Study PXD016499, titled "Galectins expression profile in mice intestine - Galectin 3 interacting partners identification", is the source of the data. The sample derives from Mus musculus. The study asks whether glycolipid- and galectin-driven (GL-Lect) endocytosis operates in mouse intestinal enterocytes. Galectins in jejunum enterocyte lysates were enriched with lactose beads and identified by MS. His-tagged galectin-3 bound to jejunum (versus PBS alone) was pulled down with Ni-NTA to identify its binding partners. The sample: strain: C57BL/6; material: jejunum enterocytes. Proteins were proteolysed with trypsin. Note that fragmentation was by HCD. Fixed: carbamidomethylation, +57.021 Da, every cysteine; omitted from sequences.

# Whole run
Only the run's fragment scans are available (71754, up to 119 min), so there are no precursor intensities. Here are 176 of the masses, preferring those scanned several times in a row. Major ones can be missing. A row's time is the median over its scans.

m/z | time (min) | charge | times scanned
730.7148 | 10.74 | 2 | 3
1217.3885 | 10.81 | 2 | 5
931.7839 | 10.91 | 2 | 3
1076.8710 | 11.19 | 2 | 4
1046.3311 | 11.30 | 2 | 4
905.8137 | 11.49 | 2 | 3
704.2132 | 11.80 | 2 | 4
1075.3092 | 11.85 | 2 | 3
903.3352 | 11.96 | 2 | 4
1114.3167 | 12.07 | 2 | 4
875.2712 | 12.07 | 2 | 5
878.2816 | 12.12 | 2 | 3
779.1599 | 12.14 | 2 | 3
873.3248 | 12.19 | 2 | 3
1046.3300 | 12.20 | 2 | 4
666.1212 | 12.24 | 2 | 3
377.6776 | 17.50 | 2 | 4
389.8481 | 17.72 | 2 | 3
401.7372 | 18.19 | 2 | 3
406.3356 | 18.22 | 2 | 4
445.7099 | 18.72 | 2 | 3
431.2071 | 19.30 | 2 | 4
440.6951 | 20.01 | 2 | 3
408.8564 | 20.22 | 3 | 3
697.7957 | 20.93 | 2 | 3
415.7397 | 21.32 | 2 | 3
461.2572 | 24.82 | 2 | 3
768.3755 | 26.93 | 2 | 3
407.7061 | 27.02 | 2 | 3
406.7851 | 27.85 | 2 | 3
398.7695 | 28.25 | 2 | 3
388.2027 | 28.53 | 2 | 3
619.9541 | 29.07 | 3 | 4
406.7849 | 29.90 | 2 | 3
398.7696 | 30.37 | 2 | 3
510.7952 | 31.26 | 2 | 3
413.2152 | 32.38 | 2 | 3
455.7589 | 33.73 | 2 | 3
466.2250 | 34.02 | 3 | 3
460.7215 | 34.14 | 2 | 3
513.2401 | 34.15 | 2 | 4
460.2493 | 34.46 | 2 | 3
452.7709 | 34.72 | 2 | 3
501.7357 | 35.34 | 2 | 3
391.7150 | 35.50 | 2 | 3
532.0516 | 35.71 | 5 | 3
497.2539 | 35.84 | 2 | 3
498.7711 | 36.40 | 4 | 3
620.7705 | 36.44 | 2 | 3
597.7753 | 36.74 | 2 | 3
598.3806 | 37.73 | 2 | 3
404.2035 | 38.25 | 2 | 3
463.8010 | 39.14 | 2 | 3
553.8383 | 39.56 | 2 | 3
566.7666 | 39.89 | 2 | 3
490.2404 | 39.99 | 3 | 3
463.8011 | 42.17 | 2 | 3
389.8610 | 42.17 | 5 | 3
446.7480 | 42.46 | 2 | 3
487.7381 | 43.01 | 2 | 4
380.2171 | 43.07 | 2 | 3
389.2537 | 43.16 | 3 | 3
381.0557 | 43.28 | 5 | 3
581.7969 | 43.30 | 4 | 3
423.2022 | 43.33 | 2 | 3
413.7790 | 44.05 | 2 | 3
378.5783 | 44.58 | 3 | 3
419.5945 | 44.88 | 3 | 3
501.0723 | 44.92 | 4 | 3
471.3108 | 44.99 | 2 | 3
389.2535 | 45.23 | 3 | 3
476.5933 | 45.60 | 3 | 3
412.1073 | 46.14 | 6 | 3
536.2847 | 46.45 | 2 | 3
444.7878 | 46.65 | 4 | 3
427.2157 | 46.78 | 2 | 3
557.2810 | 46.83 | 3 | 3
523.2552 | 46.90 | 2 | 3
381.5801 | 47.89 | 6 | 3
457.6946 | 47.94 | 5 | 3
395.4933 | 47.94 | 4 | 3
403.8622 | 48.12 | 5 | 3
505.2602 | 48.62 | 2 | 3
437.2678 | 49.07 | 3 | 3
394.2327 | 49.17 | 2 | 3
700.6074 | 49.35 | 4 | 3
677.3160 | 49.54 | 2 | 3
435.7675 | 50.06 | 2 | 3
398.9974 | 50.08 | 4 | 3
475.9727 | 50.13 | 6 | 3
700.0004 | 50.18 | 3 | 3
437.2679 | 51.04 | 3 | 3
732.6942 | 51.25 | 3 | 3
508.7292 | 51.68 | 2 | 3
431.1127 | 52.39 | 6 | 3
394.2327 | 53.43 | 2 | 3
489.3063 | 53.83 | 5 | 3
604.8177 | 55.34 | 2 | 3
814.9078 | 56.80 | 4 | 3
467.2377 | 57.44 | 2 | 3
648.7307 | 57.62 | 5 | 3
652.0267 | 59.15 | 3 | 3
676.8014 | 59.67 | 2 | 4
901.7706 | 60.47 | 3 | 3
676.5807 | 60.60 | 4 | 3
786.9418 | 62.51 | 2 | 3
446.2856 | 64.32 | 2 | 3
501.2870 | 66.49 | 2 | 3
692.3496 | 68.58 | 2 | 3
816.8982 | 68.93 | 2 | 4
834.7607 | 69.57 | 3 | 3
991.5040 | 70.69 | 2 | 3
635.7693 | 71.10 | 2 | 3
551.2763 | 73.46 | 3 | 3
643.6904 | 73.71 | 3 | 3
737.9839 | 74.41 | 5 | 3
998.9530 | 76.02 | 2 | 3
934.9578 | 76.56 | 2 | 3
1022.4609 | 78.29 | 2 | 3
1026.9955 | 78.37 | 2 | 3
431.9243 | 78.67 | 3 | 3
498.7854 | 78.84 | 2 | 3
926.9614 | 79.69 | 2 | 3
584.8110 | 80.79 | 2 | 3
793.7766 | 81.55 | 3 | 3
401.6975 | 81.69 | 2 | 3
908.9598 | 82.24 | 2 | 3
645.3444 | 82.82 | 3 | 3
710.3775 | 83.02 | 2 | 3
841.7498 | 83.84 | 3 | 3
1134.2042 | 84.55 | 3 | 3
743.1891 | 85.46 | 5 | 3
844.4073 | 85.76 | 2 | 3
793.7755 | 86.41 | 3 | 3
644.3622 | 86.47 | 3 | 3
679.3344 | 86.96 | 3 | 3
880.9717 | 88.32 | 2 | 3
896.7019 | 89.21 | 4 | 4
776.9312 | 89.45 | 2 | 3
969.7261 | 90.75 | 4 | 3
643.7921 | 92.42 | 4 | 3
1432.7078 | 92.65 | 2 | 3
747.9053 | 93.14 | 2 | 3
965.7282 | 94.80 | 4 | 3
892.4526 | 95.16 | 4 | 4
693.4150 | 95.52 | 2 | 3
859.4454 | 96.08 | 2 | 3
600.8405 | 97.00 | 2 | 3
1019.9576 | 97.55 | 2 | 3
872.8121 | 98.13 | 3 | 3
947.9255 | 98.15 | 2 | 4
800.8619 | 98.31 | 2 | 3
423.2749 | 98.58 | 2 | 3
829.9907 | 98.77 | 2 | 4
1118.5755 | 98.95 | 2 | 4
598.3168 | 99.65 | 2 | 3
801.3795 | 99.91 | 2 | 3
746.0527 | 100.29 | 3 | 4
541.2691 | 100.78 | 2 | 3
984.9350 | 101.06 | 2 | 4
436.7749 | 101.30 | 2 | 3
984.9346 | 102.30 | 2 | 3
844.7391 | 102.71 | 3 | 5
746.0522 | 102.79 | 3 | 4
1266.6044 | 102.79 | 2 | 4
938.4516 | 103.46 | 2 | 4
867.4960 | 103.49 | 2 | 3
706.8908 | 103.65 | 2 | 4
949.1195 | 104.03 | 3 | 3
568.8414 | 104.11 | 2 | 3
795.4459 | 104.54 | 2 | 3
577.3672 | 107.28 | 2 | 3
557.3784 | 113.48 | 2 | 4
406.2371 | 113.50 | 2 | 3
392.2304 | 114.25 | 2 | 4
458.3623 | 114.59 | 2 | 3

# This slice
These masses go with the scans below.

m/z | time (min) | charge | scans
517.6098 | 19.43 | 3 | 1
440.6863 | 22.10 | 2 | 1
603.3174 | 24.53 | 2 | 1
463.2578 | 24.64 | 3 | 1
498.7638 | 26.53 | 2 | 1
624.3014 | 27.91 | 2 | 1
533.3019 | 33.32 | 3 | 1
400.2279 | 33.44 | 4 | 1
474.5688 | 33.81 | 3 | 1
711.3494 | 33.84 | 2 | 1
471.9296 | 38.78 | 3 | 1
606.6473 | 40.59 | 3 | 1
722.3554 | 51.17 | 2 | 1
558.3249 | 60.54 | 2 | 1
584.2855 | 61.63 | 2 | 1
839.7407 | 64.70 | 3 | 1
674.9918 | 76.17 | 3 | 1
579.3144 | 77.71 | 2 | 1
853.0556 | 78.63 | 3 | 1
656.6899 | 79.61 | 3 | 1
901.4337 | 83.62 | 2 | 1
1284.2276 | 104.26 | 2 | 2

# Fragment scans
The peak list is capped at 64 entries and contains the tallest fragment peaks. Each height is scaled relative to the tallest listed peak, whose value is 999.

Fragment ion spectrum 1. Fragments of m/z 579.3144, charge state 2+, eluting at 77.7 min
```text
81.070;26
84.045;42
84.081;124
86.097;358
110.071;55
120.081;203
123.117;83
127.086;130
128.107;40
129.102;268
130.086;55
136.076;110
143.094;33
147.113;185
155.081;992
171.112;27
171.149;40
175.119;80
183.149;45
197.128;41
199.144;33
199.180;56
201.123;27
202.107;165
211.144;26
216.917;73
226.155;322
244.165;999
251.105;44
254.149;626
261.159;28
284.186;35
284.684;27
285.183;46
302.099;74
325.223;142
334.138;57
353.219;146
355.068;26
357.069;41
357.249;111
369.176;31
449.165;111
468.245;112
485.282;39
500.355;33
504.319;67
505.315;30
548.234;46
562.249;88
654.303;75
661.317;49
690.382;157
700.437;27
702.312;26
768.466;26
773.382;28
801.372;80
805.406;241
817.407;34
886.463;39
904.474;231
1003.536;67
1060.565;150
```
Possible peptides:
#1 PGVVDGEFLPK (confidence 0.99)
Ions assigned:
y2	244.165
b2	155.081
b3	254.149
L/I immonium	86.097
a3	226.155
y1-H2O	129.102
y7	805.406
y8	904.474
F immonium	120.081
y1	147.113
y6	690.382
y10	1060.565
b4	353.219
a4	325.223
a2	127.086
K-NH3 immonium	84.081
b5	468.245
y3	357.249
int(DGEF)	449.165
b8	801.372
b7	654.303
int(DGE)	302.099
y4	504.319
y9	1003.536
int(GEF)	334.138
y1-NH3	130.086
int(LP-CO)	183.149
E-H2O immonium	84.045
int(VV-CO)	171.149
y8-H2O	886.463
int(VV)	199.144
int(FL)	261.159
a8	773.382
int(LP)	211.144

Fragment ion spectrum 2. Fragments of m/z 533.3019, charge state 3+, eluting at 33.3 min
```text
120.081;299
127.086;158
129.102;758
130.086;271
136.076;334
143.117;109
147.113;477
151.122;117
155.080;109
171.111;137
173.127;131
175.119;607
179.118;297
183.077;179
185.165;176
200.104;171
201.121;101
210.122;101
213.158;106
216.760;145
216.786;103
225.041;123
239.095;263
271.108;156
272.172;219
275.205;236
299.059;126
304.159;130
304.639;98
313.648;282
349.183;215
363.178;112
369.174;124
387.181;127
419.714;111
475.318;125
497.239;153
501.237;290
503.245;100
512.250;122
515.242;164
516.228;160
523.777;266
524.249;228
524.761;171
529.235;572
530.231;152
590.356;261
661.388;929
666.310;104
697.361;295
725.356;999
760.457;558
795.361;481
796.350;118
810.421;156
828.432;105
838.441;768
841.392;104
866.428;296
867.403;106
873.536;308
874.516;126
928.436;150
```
Possible peptides:
#1 GREEGPVLVADTVKK (confidence 0.99)
Ions assigned:
b7	725.356
y6	661.388
b8	838.441
y1-H2O	129.102
b5	529.235
y7	760.457
y1	147.113
y8	873.536
a7	697.361
a5	501.237
b6 2+	313.648
y1-NH3	130.086
y5	590.356
y2	275.205
y4	475.318
b7 2+	363.178
b6-H2O 2+	304.639

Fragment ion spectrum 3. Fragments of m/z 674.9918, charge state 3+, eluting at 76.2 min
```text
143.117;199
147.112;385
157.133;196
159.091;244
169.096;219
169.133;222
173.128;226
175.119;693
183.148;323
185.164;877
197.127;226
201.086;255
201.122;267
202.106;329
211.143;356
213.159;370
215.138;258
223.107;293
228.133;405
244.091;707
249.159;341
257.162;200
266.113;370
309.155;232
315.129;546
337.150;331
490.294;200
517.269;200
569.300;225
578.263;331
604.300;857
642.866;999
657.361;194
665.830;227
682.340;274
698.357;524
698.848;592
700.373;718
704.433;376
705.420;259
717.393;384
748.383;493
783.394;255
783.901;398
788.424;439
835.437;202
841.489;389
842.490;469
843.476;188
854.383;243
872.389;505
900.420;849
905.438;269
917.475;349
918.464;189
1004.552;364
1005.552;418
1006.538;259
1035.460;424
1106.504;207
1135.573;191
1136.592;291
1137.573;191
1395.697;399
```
Possible peptides:
#1 [Acetyl]-LHYIMGDYAEALSNQQK (confidence 0.70)
Ions assigned:
y5	604.300
y6-NH3	700.373
b7	872.389
y7	788.424
b8	1035.460
y1	147.112
y6	717.393
y8	917.475
b5-H2O	682.340
b7-H2O	854.383
b4	569.300
b9	1106.504
y2-H2O	257.162
y4	517.269

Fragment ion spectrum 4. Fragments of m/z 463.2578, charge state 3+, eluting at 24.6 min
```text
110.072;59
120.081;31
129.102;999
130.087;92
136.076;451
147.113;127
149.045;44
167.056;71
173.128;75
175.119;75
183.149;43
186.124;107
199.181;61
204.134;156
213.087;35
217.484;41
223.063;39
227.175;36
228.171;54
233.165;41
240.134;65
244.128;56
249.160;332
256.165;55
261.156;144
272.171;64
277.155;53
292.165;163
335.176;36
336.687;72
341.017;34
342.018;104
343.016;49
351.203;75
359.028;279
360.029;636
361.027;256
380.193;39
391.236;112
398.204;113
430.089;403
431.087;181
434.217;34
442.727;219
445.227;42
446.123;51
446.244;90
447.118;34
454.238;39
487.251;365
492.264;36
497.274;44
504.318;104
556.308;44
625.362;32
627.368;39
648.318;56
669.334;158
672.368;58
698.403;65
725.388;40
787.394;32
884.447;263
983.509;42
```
Possible peptides:
#1 LYKVPDGKPENK (confidence 0.99)
Ions assigned:
y1-H2O	129.102
Y immonium	136.076
y4	487.251
a2	249.160
y8	884.447
y8 2+	442.727
y2	261.156
y1	147.113
int(PDGK)	398.204
int(YKV)	391.236
b4	504.318
y1-NH3	130.087
y6 2+	336.687
y6	672.368
y4 2+	244.128
b2	277.155
y10 2+	556.308
y9	983.509
y9 2+	492.264
y8-NH3 2+	434.217
y7	787.394

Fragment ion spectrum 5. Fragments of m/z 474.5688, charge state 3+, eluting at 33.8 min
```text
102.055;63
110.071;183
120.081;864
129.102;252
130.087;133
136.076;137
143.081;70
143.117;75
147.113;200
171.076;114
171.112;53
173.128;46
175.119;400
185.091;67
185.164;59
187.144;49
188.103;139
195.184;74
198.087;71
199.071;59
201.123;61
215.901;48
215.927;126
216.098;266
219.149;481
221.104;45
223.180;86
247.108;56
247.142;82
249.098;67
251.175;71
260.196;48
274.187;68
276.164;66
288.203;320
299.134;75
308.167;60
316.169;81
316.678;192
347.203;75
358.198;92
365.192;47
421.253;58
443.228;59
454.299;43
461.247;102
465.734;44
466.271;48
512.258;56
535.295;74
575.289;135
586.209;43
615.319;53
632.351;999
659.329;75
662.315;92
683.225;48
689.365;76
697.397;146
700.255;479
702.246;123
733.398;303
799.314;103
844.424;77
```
Possible peptides:
#1 AVHGFFTSNNATR (confidence 0.99)
Ions assigned:
F immonium	120.081
y1	175.119
H immonium	110.071
y5	575.289
y4	461.247
y6	662.315
b6	659.329
a2	143.117
y3	347.203
y2	276.164
b3	308.167
y4-H2O	443.228
b5	512.258
b2	171.112
b4	365.192
Likely interfering peptide: NTTPNFVR [z=2] - b2 216.098, y2 274.187, y3 421.253, y4 535.295, y5 632.351, y6 733.398

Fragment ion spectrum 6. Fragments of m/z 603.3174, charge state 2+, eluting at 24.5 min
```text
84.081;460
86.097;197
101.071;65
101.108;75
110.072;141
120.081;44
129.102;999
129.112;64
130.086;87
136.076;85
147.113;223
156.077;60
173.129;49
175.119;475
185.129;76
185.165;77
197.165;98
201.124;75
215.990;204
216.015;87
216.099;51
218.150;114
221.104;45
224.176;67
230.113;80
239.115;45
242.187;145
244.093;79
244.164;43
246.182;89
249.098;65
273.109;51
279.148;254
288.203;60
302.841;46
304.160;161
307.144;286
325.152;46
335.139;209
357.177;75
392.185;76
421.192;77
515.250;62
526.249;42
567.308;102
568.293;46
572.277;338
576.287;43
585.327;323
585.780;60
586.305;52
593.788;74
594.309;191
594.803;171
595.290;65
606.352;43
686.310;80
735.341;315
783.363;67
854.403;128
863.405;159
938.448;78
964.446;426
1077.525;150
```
Possible peptides:
#1 KLTQYGPQDR (confidence 0.99)
Ions assigned:
y1	175.119
K-NH3 immonium	84.081
y8	964.446
y5	572.277
y6	735.341
L/I immonium	86.097
prec-H2O 2+	594.309
prec-NH3 2+	594.803
y7	863.405
y9	1077.525
b2	242.187
Y immonium	136.076
a1	101.108
b2-H2O	224.176
Q immonium	101.071
R immonium	129.112
y4	515.250

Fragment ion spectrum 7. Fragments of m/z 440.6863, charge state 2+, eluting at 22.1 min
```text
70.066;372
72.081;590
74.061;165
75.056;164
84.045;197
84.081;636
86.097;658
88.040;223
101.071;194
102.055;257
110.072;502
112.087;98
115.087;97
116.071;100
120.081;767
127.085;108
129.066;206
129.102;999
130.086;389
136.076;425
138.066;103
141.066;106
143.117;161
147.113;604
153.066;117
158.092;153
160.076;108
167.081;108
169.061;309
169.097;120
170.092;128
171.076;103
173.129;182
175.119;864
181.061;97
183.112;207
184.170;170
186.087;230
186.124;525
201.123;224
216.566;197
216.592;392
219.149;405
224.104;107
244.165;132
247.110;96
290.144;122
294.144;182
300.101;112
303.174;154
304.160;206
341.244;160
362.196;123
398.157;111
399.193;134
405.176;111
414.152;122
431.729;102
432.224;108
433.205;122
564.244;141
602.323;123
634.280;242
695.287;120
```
Possible peptides:
#1 GQMMEER (confidence 0.90)
Ions assigned:
y1	175.119
b2-NH3	169.061
E immonium	102.055
b2	186.087
y2	304.160
E-H2O immonium	84.045
Q immonium	101.071
a2	158.092
y4	564.244
y3	433.205
y5	695.287
b3-NH3	300.101
R-NH3 immonium	112.087

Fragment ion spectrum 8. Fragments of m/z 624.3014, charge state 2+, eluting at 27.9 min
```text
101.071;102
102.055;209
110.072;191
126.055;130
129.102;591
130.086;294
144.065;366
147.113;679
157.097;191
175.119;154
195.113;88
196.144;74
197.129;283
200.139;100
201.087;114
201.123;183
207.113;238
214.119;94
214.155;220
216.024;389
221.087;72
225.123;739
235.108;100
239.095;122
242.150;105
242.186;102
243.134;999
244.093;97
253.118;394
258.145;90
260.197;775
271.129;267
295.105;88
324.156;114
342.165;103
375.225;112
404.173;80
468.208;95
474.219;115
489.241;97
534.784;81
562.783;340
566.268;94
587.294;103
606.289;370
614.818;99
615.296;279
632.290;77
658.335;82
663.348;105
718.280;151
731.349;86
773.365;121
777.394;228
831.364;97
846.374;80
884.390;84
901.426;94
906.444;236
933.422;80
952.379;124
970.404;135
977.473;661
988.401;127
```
Possible peptides:
#1 [Acetyl]-EVAENCKDIK (confidence 0.35)
Ions assigned:
a2	243.134
y2	260.197
y1	147.113
y8	977.473
y1-H2O	129.102
b2-H2O	253.118
a1	144.065
y1-NH3	130.086
prec-H2O 2+	615.296
b2	271.129
y7	906.444
y6	777.394
E immonium	102.055
b8-H2O	970.404
b8	988.401
b3-H2O	324.156
int(AE)	201.087
y3	375.225
y5	663.348
b3	342.165
y2-H2O	242.186
y8 2+	489.241
int(EN)	244.093

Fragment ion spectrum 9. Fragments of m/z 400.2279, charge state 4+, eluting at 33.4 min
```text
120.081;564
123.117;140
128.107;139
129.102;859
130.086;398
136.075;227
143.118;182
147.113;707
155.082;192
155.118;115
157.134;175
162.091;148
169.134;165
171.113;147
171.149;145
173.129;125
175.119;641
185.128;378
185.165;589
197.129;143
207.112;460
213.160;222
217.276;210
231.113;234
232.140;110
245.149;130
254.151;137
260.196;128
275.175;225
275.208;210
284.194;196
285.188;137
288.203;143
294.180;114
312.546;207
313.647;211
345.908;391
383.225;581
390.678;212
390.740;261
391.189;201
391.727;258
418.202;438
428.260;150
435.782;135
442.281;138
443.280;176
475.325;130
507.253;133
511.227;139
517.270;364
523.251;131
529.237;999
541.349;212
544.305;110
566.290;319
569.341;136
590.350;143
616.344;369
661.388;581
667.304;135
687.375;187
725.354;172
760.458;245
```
The same neutral mass as scan 2, at another charge and at about the same time. The peaks in common include scan 2's b6 2+, b7, y1, y2, y4, y5, y6 and y7.
Possible peptides:
#1 GREEGPVLVADTVKK (confidence 0.99)
Ions assigned:
b5	529.237
y1-H2O	129.102
y1	147.113
y6	661.388
y1-NH3	130.086
y7	760.458
b6 2+	313.647
y2	275.208
b7	725.354
y5	590.350
b5-H2O	511.227
int(GPV)	254.151
y4	475.325

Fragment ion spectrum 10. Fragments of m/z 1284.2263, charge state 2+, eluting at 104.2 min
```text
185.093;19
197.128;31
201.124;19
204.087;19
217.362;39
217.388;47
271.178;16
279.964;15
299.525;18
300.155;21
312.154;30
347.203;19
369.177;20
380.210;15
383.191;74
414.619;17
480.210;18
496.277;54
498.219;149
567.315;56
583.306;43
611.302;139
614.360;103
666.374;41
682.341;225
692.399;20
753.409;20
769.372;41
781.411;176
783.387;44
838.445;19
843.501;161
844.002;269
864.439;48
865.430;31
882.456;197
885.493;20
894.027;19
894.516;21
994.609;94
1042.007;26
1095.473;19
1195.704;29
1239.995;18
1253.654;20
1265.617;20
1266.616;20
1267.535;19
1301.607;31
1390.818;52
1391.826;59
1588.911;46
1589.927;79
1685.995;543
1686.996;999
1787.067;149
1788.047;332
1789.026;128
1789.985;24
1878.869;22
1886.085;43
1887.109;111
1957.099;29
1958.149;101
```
Possible peptides:
#1 DPVGEIAVTPPTPVSLPVALPAVATR (confidence 0.90)
Ions assigned:
y17 isotope	1686.996
y17	1685.995
y17 2+ isotope	844.002
b7	682.341
b9	882.456
b8	781.411
y17 2+	843.501
b5	498.219
b6	611.302
y6	614.360
y10	994.609
int(PVGE)	383.191
int(PVGEIA)	567.315
int(PVGEI)	496.277
b9-H2O	864.439
y19	1886.085
a6	583.306
int(PV)	197.128
b3	312.154
int(GEI)	300.155
a8	753.409
b4	369.177
y18 2+	894.027
a2	185.093
y3	347.203
int(VT)	201.124
b5-H2O	480.210

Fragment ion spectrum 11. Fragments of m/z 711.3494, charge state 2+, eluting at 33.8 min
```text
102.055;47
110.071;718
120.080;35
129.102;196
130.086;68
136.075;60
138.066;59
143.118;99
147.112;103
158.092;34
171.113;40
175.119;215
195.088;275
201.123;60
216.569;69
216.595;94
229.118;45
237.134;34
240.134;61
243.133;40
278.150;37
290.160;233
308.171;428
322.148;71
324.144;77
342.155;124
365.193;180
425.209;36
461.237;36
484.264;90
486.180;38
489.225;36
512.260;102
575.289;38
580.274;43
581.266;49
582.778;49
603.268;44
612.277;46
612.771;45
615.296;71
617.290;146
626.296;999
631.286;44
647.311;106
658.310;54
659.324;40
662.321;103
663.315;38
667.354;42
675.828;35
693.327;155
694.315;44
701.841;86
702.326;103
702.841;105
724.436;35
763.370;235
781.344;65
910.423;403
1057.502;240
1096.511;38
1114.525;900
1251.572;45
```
The same neutral mass as scan 5, in a different charge state and at about the same time. Shared peaks include that scan's b2, b3, b4, b5, b6, y1, y5 and y6.
Possible peptides:
#1 AVHGFFTSNNATR (confidence 0.99)
Ions assigned:
y11 2+	626.296
y10	1114.525
H immonium	110.071
b3	308.171
int(HG)	195.088
y9	1057.502
y7	763.370
b3-H2O	290.160
y1	175.119
b4	365.193
y11-H2O 2+	617.290
int(HGF)	342.155
prec-NH3 2+	702.841
y6	662.321
b5	512.260
a2	143.118
a5	484.264
y11	1251.572
b2	171.113
b6	659.324
y5	575.289
y10-H2O	1096.511
int(HGFF)	489.225
F immonium	120.080
y12 2+	675.828
int(VH)	237.134
y1-NH3	158.092

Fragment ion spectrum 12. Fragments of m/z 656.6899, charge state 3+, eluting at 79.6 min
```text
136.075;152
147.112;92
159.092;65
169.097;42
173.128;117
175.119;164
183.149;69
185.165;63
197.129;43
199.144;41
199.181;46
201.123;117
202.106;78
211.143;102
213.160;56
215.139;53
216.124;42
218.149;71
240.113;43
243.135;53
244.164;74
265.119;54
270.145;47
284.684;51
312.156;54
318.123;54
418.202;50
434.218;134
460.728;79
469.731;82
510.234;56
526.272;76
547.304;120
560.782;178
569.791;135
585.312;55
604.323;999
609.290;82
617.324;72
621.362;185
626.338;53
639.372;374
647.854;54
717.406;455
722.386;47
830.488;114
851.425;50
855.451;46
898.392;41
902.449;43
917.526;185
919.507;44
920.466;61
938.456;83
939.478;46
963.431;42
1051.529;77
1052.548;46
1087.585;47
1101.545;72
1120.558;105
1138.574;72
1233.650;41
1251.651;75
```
Possible peptides:
#1 KEDHVLESLSLLGLVCR (confidence 0.99)
Ions assigned:
y5	604.323
y6	717.406
y8	917.526
b10-H2O 2+	560.782
y1	175.119
b10 2+	569.791
y3	434.218
y4	547.304
int(SL-CO)	173.128
int(SL)	201.123
y7	830.488
b10-H2O	1120.558
b8	938.456
b8 2+	469.731
b5	609.290
b8-H2O 2+	460.728
b9	1051.529
b9 2+	526.272
b11	1251.651
b11-H2O 2+	617.324
b10	1138.574
int(VL-CO)	185.165
b4	510.234
int(VL)	213.160
y2-NH3	318.123
b11 2+	626.338
int(LE)	243.135
int(LE-CO)	215.139
b7	851.425
b6	722.386
b11-H2O	1233.650

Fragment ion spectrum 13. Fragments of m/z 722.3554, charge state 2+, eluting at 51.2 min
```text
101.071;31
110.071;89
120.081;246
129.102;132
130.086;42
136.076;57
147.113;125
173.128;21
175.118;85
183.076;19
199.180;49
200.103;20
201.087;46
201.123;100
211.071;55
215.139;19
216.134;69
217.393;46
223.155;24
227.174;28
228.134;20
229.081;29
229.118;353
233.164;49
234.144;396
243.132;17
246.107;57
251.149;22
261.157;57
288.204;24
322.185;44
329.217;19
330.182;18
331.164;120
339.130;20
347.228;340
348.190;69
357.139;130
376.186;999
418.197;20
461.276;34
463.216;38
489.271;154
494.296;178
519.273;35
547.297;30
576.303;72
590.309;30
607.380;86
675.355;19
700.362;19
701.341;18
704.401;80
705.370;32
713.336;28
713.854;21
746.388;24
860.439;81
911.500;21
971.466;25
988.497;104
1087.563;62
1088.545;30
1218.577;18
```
Possible peptides:
#1 [Acetyl]-DAQVQNAQCVLR (confidence 0.35)
Ions assigned:
b3	357.139
y8	988.497
y1	175.118
y7	860.439
y9	1087.563
b2-H2O	211.071
a2	201.087
Q immonium	101.071
y4	547.297
b2	229.081
prec-H2O 2+	713.336
y8-NH3	971.466
y2	288.204
y6	746.388
b3-H2O	339.130
y5	675.355

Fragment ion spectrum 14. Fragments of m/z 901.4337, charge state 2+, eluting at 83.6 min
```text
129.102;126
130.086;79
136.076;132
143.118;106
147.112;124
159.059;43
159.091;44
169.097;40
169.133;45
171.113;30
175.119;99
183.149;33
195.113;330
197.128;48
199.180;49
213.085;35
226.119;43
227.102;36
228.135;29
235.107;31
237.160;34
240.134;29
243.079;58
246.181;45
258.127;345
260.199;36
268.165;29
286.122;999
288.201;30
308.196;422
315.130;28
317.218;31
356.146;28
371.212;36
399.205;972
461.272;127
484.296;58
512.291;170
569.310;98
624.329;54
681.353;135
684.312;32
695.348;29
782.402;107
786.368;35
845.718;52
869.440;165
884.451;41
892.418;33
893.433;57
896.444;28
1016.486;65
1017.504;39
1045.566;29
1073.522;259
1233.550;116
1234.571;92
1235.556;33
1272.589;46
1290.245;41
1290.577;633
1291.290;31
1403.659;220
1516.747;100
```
Possible peptides:
#1 [Delta:H(2)C(2)]-VCLIGCGFSTGYGSAVK (confidence 0.90)
Ions assigned:
b2	286.122
b3	399.205
y13	1290.577
a2	258.127
y11	1073.522
y14	1403.659
b4	512.291
y9	869.440
y7	681.353
Y immonium	136.076
y5	461.272
y1-H2O	129.102
y1	147.112
y12	1233.550
y8	782.402
int(IG-CO)	143.118
y15	1516.747
b5	569.310
y1-NH3	130.086
a4	484.296
y6	624.329
y2	246.181
a3	371.212
b7	786.368
prec-H2O 2+	892.418
int(FS)	235.107
y3	317.218
int(IG)	171.113

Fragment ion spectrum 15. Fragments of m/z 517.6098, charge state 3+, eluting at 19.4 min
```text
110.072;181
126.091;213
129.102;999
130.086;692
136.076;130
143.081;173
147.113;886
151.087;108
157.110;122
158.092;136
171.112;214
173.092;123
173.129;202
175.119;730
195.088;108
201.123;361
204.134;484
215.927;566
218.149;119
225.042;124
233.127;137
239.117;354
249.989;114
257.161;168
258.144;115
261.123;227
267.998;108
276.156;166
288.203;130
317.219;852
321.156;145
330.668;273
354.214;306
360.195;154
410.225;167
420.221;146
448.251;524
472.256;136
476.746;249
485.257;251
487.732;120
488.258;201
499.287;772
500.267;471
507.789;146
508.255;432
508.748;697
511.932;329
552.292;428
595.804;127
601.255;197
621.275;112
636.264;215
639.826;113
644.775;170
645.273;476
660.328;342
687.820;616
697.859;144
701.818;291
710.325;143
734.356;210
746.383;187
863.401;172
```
Possible peptides:
#1 RHRPSTGVPDSSVR (confidence 0.90)
Ions assigned:
y1	175.119
y4	448.251
b10 2+	552.292
y6	660.328
prec-NH3 3+	511.932
y6 2+	330.668
H immonium	110.072
y2-NH3	257.161
b2-H2O	276.156
y13 2+	697.859
y1-NH3	158.092
b11 2+	595.804
y1-H2O	157.110

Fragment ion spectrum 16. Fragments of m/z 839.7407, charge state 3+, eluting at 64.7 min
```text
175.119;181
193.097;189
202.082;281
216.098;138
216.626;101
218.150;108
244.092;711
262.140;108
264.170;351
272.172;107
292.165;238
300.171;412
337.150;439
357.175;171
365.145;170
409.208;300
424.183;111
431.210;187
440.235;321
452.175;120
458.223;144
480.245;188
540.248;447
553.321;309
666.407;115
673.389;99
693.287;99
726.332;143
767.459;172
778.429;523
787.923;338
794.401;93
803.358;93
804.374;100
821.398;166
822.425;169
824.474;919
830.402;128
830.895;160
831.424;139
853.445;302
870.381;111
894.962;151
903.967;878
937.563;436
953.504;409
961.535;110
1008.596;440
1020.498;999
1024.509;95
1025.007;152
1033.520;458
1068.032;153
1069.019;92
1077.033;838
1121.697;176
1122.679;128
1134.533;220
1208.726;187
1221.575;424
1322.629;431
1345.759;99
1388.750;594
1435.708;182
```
Possible peptides:
#1 SGGYSCVTMGGDHSLAIGTIIGHAR (confidence 0.99)
Ions assigned:
y8	824.474
y18 2+	903.967
y21 2+	1077.033
y20 2+	1033.520
y10	1008.596
a4	337.150
y9	937.563
y19 2+	953.504
y16 2+	787.923
y4	440.235
y5	553.321
y17 2+	853.445
b3	202.082
y1	175.119
y7	767.459
b4	365.145
y21-H2O 2+	1068.032
y20-NH3 2+	1025.007
y18-H2O 2+	894.962
b5	452.175
y6	666.407
a5	424.183
y13 2+	673.389
y13	1345.759
y20-H2O 2+	1024.509

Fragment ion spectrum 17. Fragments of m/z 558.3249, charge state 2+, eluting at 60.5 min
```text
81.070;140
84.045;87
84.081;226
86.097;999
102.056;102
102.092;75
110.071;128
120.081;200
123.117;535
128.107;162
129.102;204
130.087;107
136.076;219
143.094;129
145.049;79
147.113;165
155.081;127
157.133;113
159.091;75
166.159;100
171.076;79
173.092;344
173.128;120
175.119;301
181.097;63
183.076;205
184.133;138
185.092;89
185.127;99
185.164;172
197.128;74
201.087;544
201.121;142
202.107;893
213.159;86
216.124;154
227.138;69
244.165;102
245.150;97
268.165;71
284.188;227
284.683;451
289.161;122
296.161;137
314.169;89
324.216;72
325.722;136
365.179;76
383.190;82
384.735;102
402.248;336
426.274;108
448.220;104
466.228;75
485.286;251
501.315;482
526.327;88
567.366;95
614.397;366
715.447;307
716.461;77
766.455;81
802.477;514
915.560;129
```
Possible peptides:
#1 EALSTLVLNR (confidence 0.99)
Ions assigned:
L/I immonium	86.097
b2	201.087
y7	802.477
y4	501.315
y5	614.397
a2	173.092
y3	402.248
y6	715.447
y1	175.119
y9-NH3 2+	485.286
b2-H2O	183.076
int(LV-CO)	185.164
b3-H2O	296.161
y8	915.560
y2	289.161
int(AL-CO)	157.133
a1	102.056
int(AL)	185.127
b3	314.169
E-H2O immonium	84.045
int(LV)	213.159
b4-H2O	383.190

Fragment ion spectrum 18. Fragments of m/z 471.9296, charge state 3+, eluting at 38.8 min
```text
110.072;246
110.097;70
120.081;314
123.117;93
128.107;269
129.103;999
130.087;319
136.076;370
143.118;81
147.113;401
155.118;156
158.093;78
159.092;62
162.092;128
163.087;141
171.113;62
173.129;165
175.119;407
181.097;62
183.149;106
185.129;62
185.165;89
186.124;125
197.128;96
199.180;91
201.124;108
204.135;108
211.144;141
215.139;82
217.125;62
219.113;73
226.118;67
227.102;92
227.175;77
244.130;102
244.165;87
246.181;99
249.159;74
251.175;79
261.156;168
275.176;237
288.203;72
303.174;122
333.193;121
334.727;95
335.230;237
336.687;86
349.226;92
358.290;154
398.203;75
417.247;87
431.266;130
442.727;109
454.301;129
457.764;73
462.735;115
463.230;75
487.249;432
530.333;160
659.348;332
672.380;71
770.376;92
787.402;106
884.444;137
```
Compared with scan 4, this peptide measures about 26.02 Da heavier. The peaks in common include that scan's y1, y2, y4, y4 2+, y6 2+, y7, y8 and y8 2+. Shifted by that mass: that scan's b2 to 303.174, b4 to 530.333.
Possible peptides:
#1 [Delta:H(2)C(2)]-LYKVPDGKPENK (confidence 0.85)
Ions assigned:
y1-H2O	129.103
y4	487.249
y1	147.113
Y immonium	136.076
y1-NH3	130.087
a2	275.176
y2	261.156
b4	530.333
y8	884.444
b3	431.266
b2	303.174
y8 2+	442.727
y7	787.402
y4 2+	244.130
y7-NH3	770.376
y6 2+	336.687
int(PDGK)	398.203

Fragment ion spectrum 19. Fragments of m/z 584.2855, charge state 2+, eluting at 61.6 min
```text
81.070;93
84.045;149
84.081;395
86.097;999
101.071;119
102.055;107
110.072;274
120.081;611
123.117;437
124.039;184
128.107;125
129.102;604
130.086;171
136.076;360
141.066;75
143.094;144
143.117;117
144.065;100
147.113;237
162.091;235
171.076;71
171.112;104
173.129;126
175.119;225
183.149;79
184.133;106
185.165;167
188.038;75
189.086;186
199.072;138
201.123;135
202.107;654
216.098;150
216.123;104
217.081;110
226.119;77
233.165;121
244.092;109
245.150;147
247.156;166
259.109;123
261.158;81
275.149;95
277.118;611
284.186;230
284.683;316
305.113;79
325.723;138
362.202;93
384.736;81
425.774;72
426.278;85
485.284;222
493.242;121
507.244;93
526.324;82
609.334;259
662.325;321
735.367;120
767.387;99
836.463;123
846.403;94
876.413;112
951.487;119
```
Possible peptides:
#1 DTDGGITSFVR (confidence 0.90)
Ions assigned:
L/I immonium	86.097
F immonium	120.081
y5	609.334
y1	175.119
a2	189.086
b2-H2O	199.072
y8	836.463
y9	951.487
b2	217.081

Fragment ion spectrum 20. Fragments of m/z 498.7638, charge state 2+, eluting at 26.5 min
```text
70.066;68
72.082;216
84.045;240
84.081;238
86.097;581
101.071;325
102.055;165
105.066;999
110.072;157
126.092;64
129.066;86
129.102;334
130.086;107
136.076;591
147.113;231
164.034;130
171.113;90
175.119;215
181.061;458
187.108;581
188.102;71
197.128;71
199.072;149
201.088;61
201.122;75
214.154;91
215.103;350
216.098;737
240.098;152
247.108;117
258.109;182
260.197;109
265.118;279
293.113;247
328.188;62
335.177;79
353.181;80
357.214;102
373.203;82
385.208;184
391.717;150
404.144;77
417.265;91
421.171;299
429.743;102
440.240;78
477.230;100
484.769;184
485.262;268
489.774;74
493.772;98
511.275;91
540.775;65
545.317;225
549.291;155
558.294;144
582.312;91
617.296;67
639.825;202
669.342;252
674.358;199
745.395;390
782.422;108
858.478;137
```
Possible peptides:
#1 DVLSAAHQR (confidence 0.99)
Ions assigned:
L/I immonium	86.097
a2	187.108
b2	215.103
Q immonium	101.071
y6	669.342
Q-NH3 immonium	84.045
V immonium	72.082
y1	175.119
H immonium	110.072
y7 2+	391.717
y7	782.422
y4	511.275
y5	582.312
y6 2+	335.177
y3	440.240
b3	328.188

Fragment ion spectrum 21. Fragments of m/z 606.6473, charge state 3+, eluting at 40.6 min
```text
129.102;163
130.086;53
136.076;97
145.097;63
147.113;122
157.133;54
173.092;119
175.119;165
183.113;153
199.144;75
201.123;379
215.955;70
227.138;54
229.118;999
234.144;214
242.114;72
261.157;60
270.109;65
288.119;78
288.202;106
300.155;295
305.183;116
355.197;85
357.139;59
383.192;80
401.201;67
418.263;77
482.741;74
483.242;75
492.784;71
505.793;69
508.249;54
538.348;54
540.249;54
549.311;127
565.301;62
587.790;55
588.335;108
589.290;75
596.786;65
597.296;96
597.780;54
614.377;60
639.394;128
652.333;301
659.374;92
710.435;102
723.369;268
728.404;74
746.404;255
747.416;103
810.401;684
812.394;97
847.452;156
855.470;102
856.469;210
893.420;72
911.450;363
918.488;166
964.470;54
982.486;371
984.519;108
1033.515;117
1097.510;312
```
Possible peptides:
#1 [Acetyl]-ASGLHAADQNTATHLIR (confidence 0.35)
Ions assigned:
y1	175.119
y5	639.394
a2	173.092
y2	288.202
y6	710.435
b9	893.420
y4	538.348
b5	508.249

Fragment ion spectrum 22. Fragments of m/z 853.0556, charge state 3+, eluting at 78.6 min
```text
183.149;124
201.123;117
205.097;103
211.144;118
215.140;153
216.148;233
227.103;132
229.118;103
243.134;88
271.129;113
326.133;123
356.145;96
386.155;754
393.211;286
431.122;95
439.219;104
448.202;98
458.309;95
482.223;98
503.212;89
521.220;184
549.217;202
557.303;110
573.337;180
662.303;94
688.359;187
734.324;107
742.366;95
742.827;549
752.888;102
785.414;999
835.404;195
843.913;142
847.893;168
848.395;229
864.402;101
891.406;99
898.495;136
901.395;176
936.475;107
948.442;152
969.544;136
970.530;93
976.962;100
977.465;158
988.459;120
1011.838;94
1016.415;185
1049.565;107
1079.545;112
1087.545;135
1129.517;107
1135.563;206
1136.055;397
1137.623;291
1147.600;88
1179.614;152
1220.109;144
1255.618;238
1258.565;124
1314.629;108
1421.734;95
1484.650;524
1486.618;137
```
Possible peptides:
#1 [Acetyl]-LDDYLNSPLPEEIDTNTHGDEK (confidence 0.85)
Ions assigned:
b3	386.155
y13 2+	742.827
y13	1484.650
y15 2+ isotope	848.395
b4	549.217
y9	1016.415
a4	521.220
y8	901.395
y15 2+	847.893
y17 2+	948.442
y11	1258.565
b2	271.129
y10	1129.517
y13-NH3 2+	734.324
y16 2+	891.406
y4	448.202
int(PEE)	356.145
b5	662.303
a2	243.134

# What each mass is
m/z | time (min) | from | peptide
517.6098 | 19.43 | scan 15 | RHRPSTGVPDSSVR
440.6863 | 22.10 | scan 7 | GQMMEER
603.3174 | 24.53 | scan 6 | KLTQYGPQDR
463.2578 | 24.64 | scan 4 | LYKVPDGKPENK
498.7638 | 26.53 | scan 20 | DVLSAAHQR
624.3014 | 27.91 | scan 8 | [Acetyl]-EVAENCKDIK (only a guess)
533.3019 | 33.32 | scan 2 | GREEGPVLVADTVKK
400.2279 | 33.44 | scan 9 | GREEGPVLVADTVKK
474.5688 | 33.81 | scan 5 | AVHGFFTSNNATR
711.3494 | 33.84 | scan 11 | AVHGFFTSNNATR
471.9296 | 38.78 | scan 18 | [Delta:H(2)C(2)]-LYKVPDGKPENK
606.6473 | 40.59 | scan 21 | [Acetyl]-ASGLHAADQNTATHLIR (only a guess)
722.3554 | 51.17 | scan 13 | [Acetyl]-DAQVQNAQCVLR (only a guess)
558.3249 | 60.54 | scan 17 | EALSTLVLNR
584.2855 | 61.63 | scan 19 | DTDGGITSFVR
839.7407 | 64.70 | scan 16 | SGGYSCVTMGGDHSLAIGTIIGHAR
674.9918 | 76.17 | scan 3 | [Acetyl]-LHYIMGDYAEALSNQQK (uncertain)
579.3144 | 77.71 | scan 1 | PGVVDGEFLPK
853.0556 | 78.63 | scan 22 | [Acetyl]-LDDYLNSPLPEEIDTNTHGDEK
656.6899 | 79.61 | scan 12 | KEDHVLESLSLLGLVCR
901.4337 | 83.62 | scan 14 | [Delta:H(2)C(2)]-VCLIGCGFSTGYGSAVK
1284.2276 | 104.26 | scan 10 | DPVGEIAVTPPTPVSLPVALPAVATR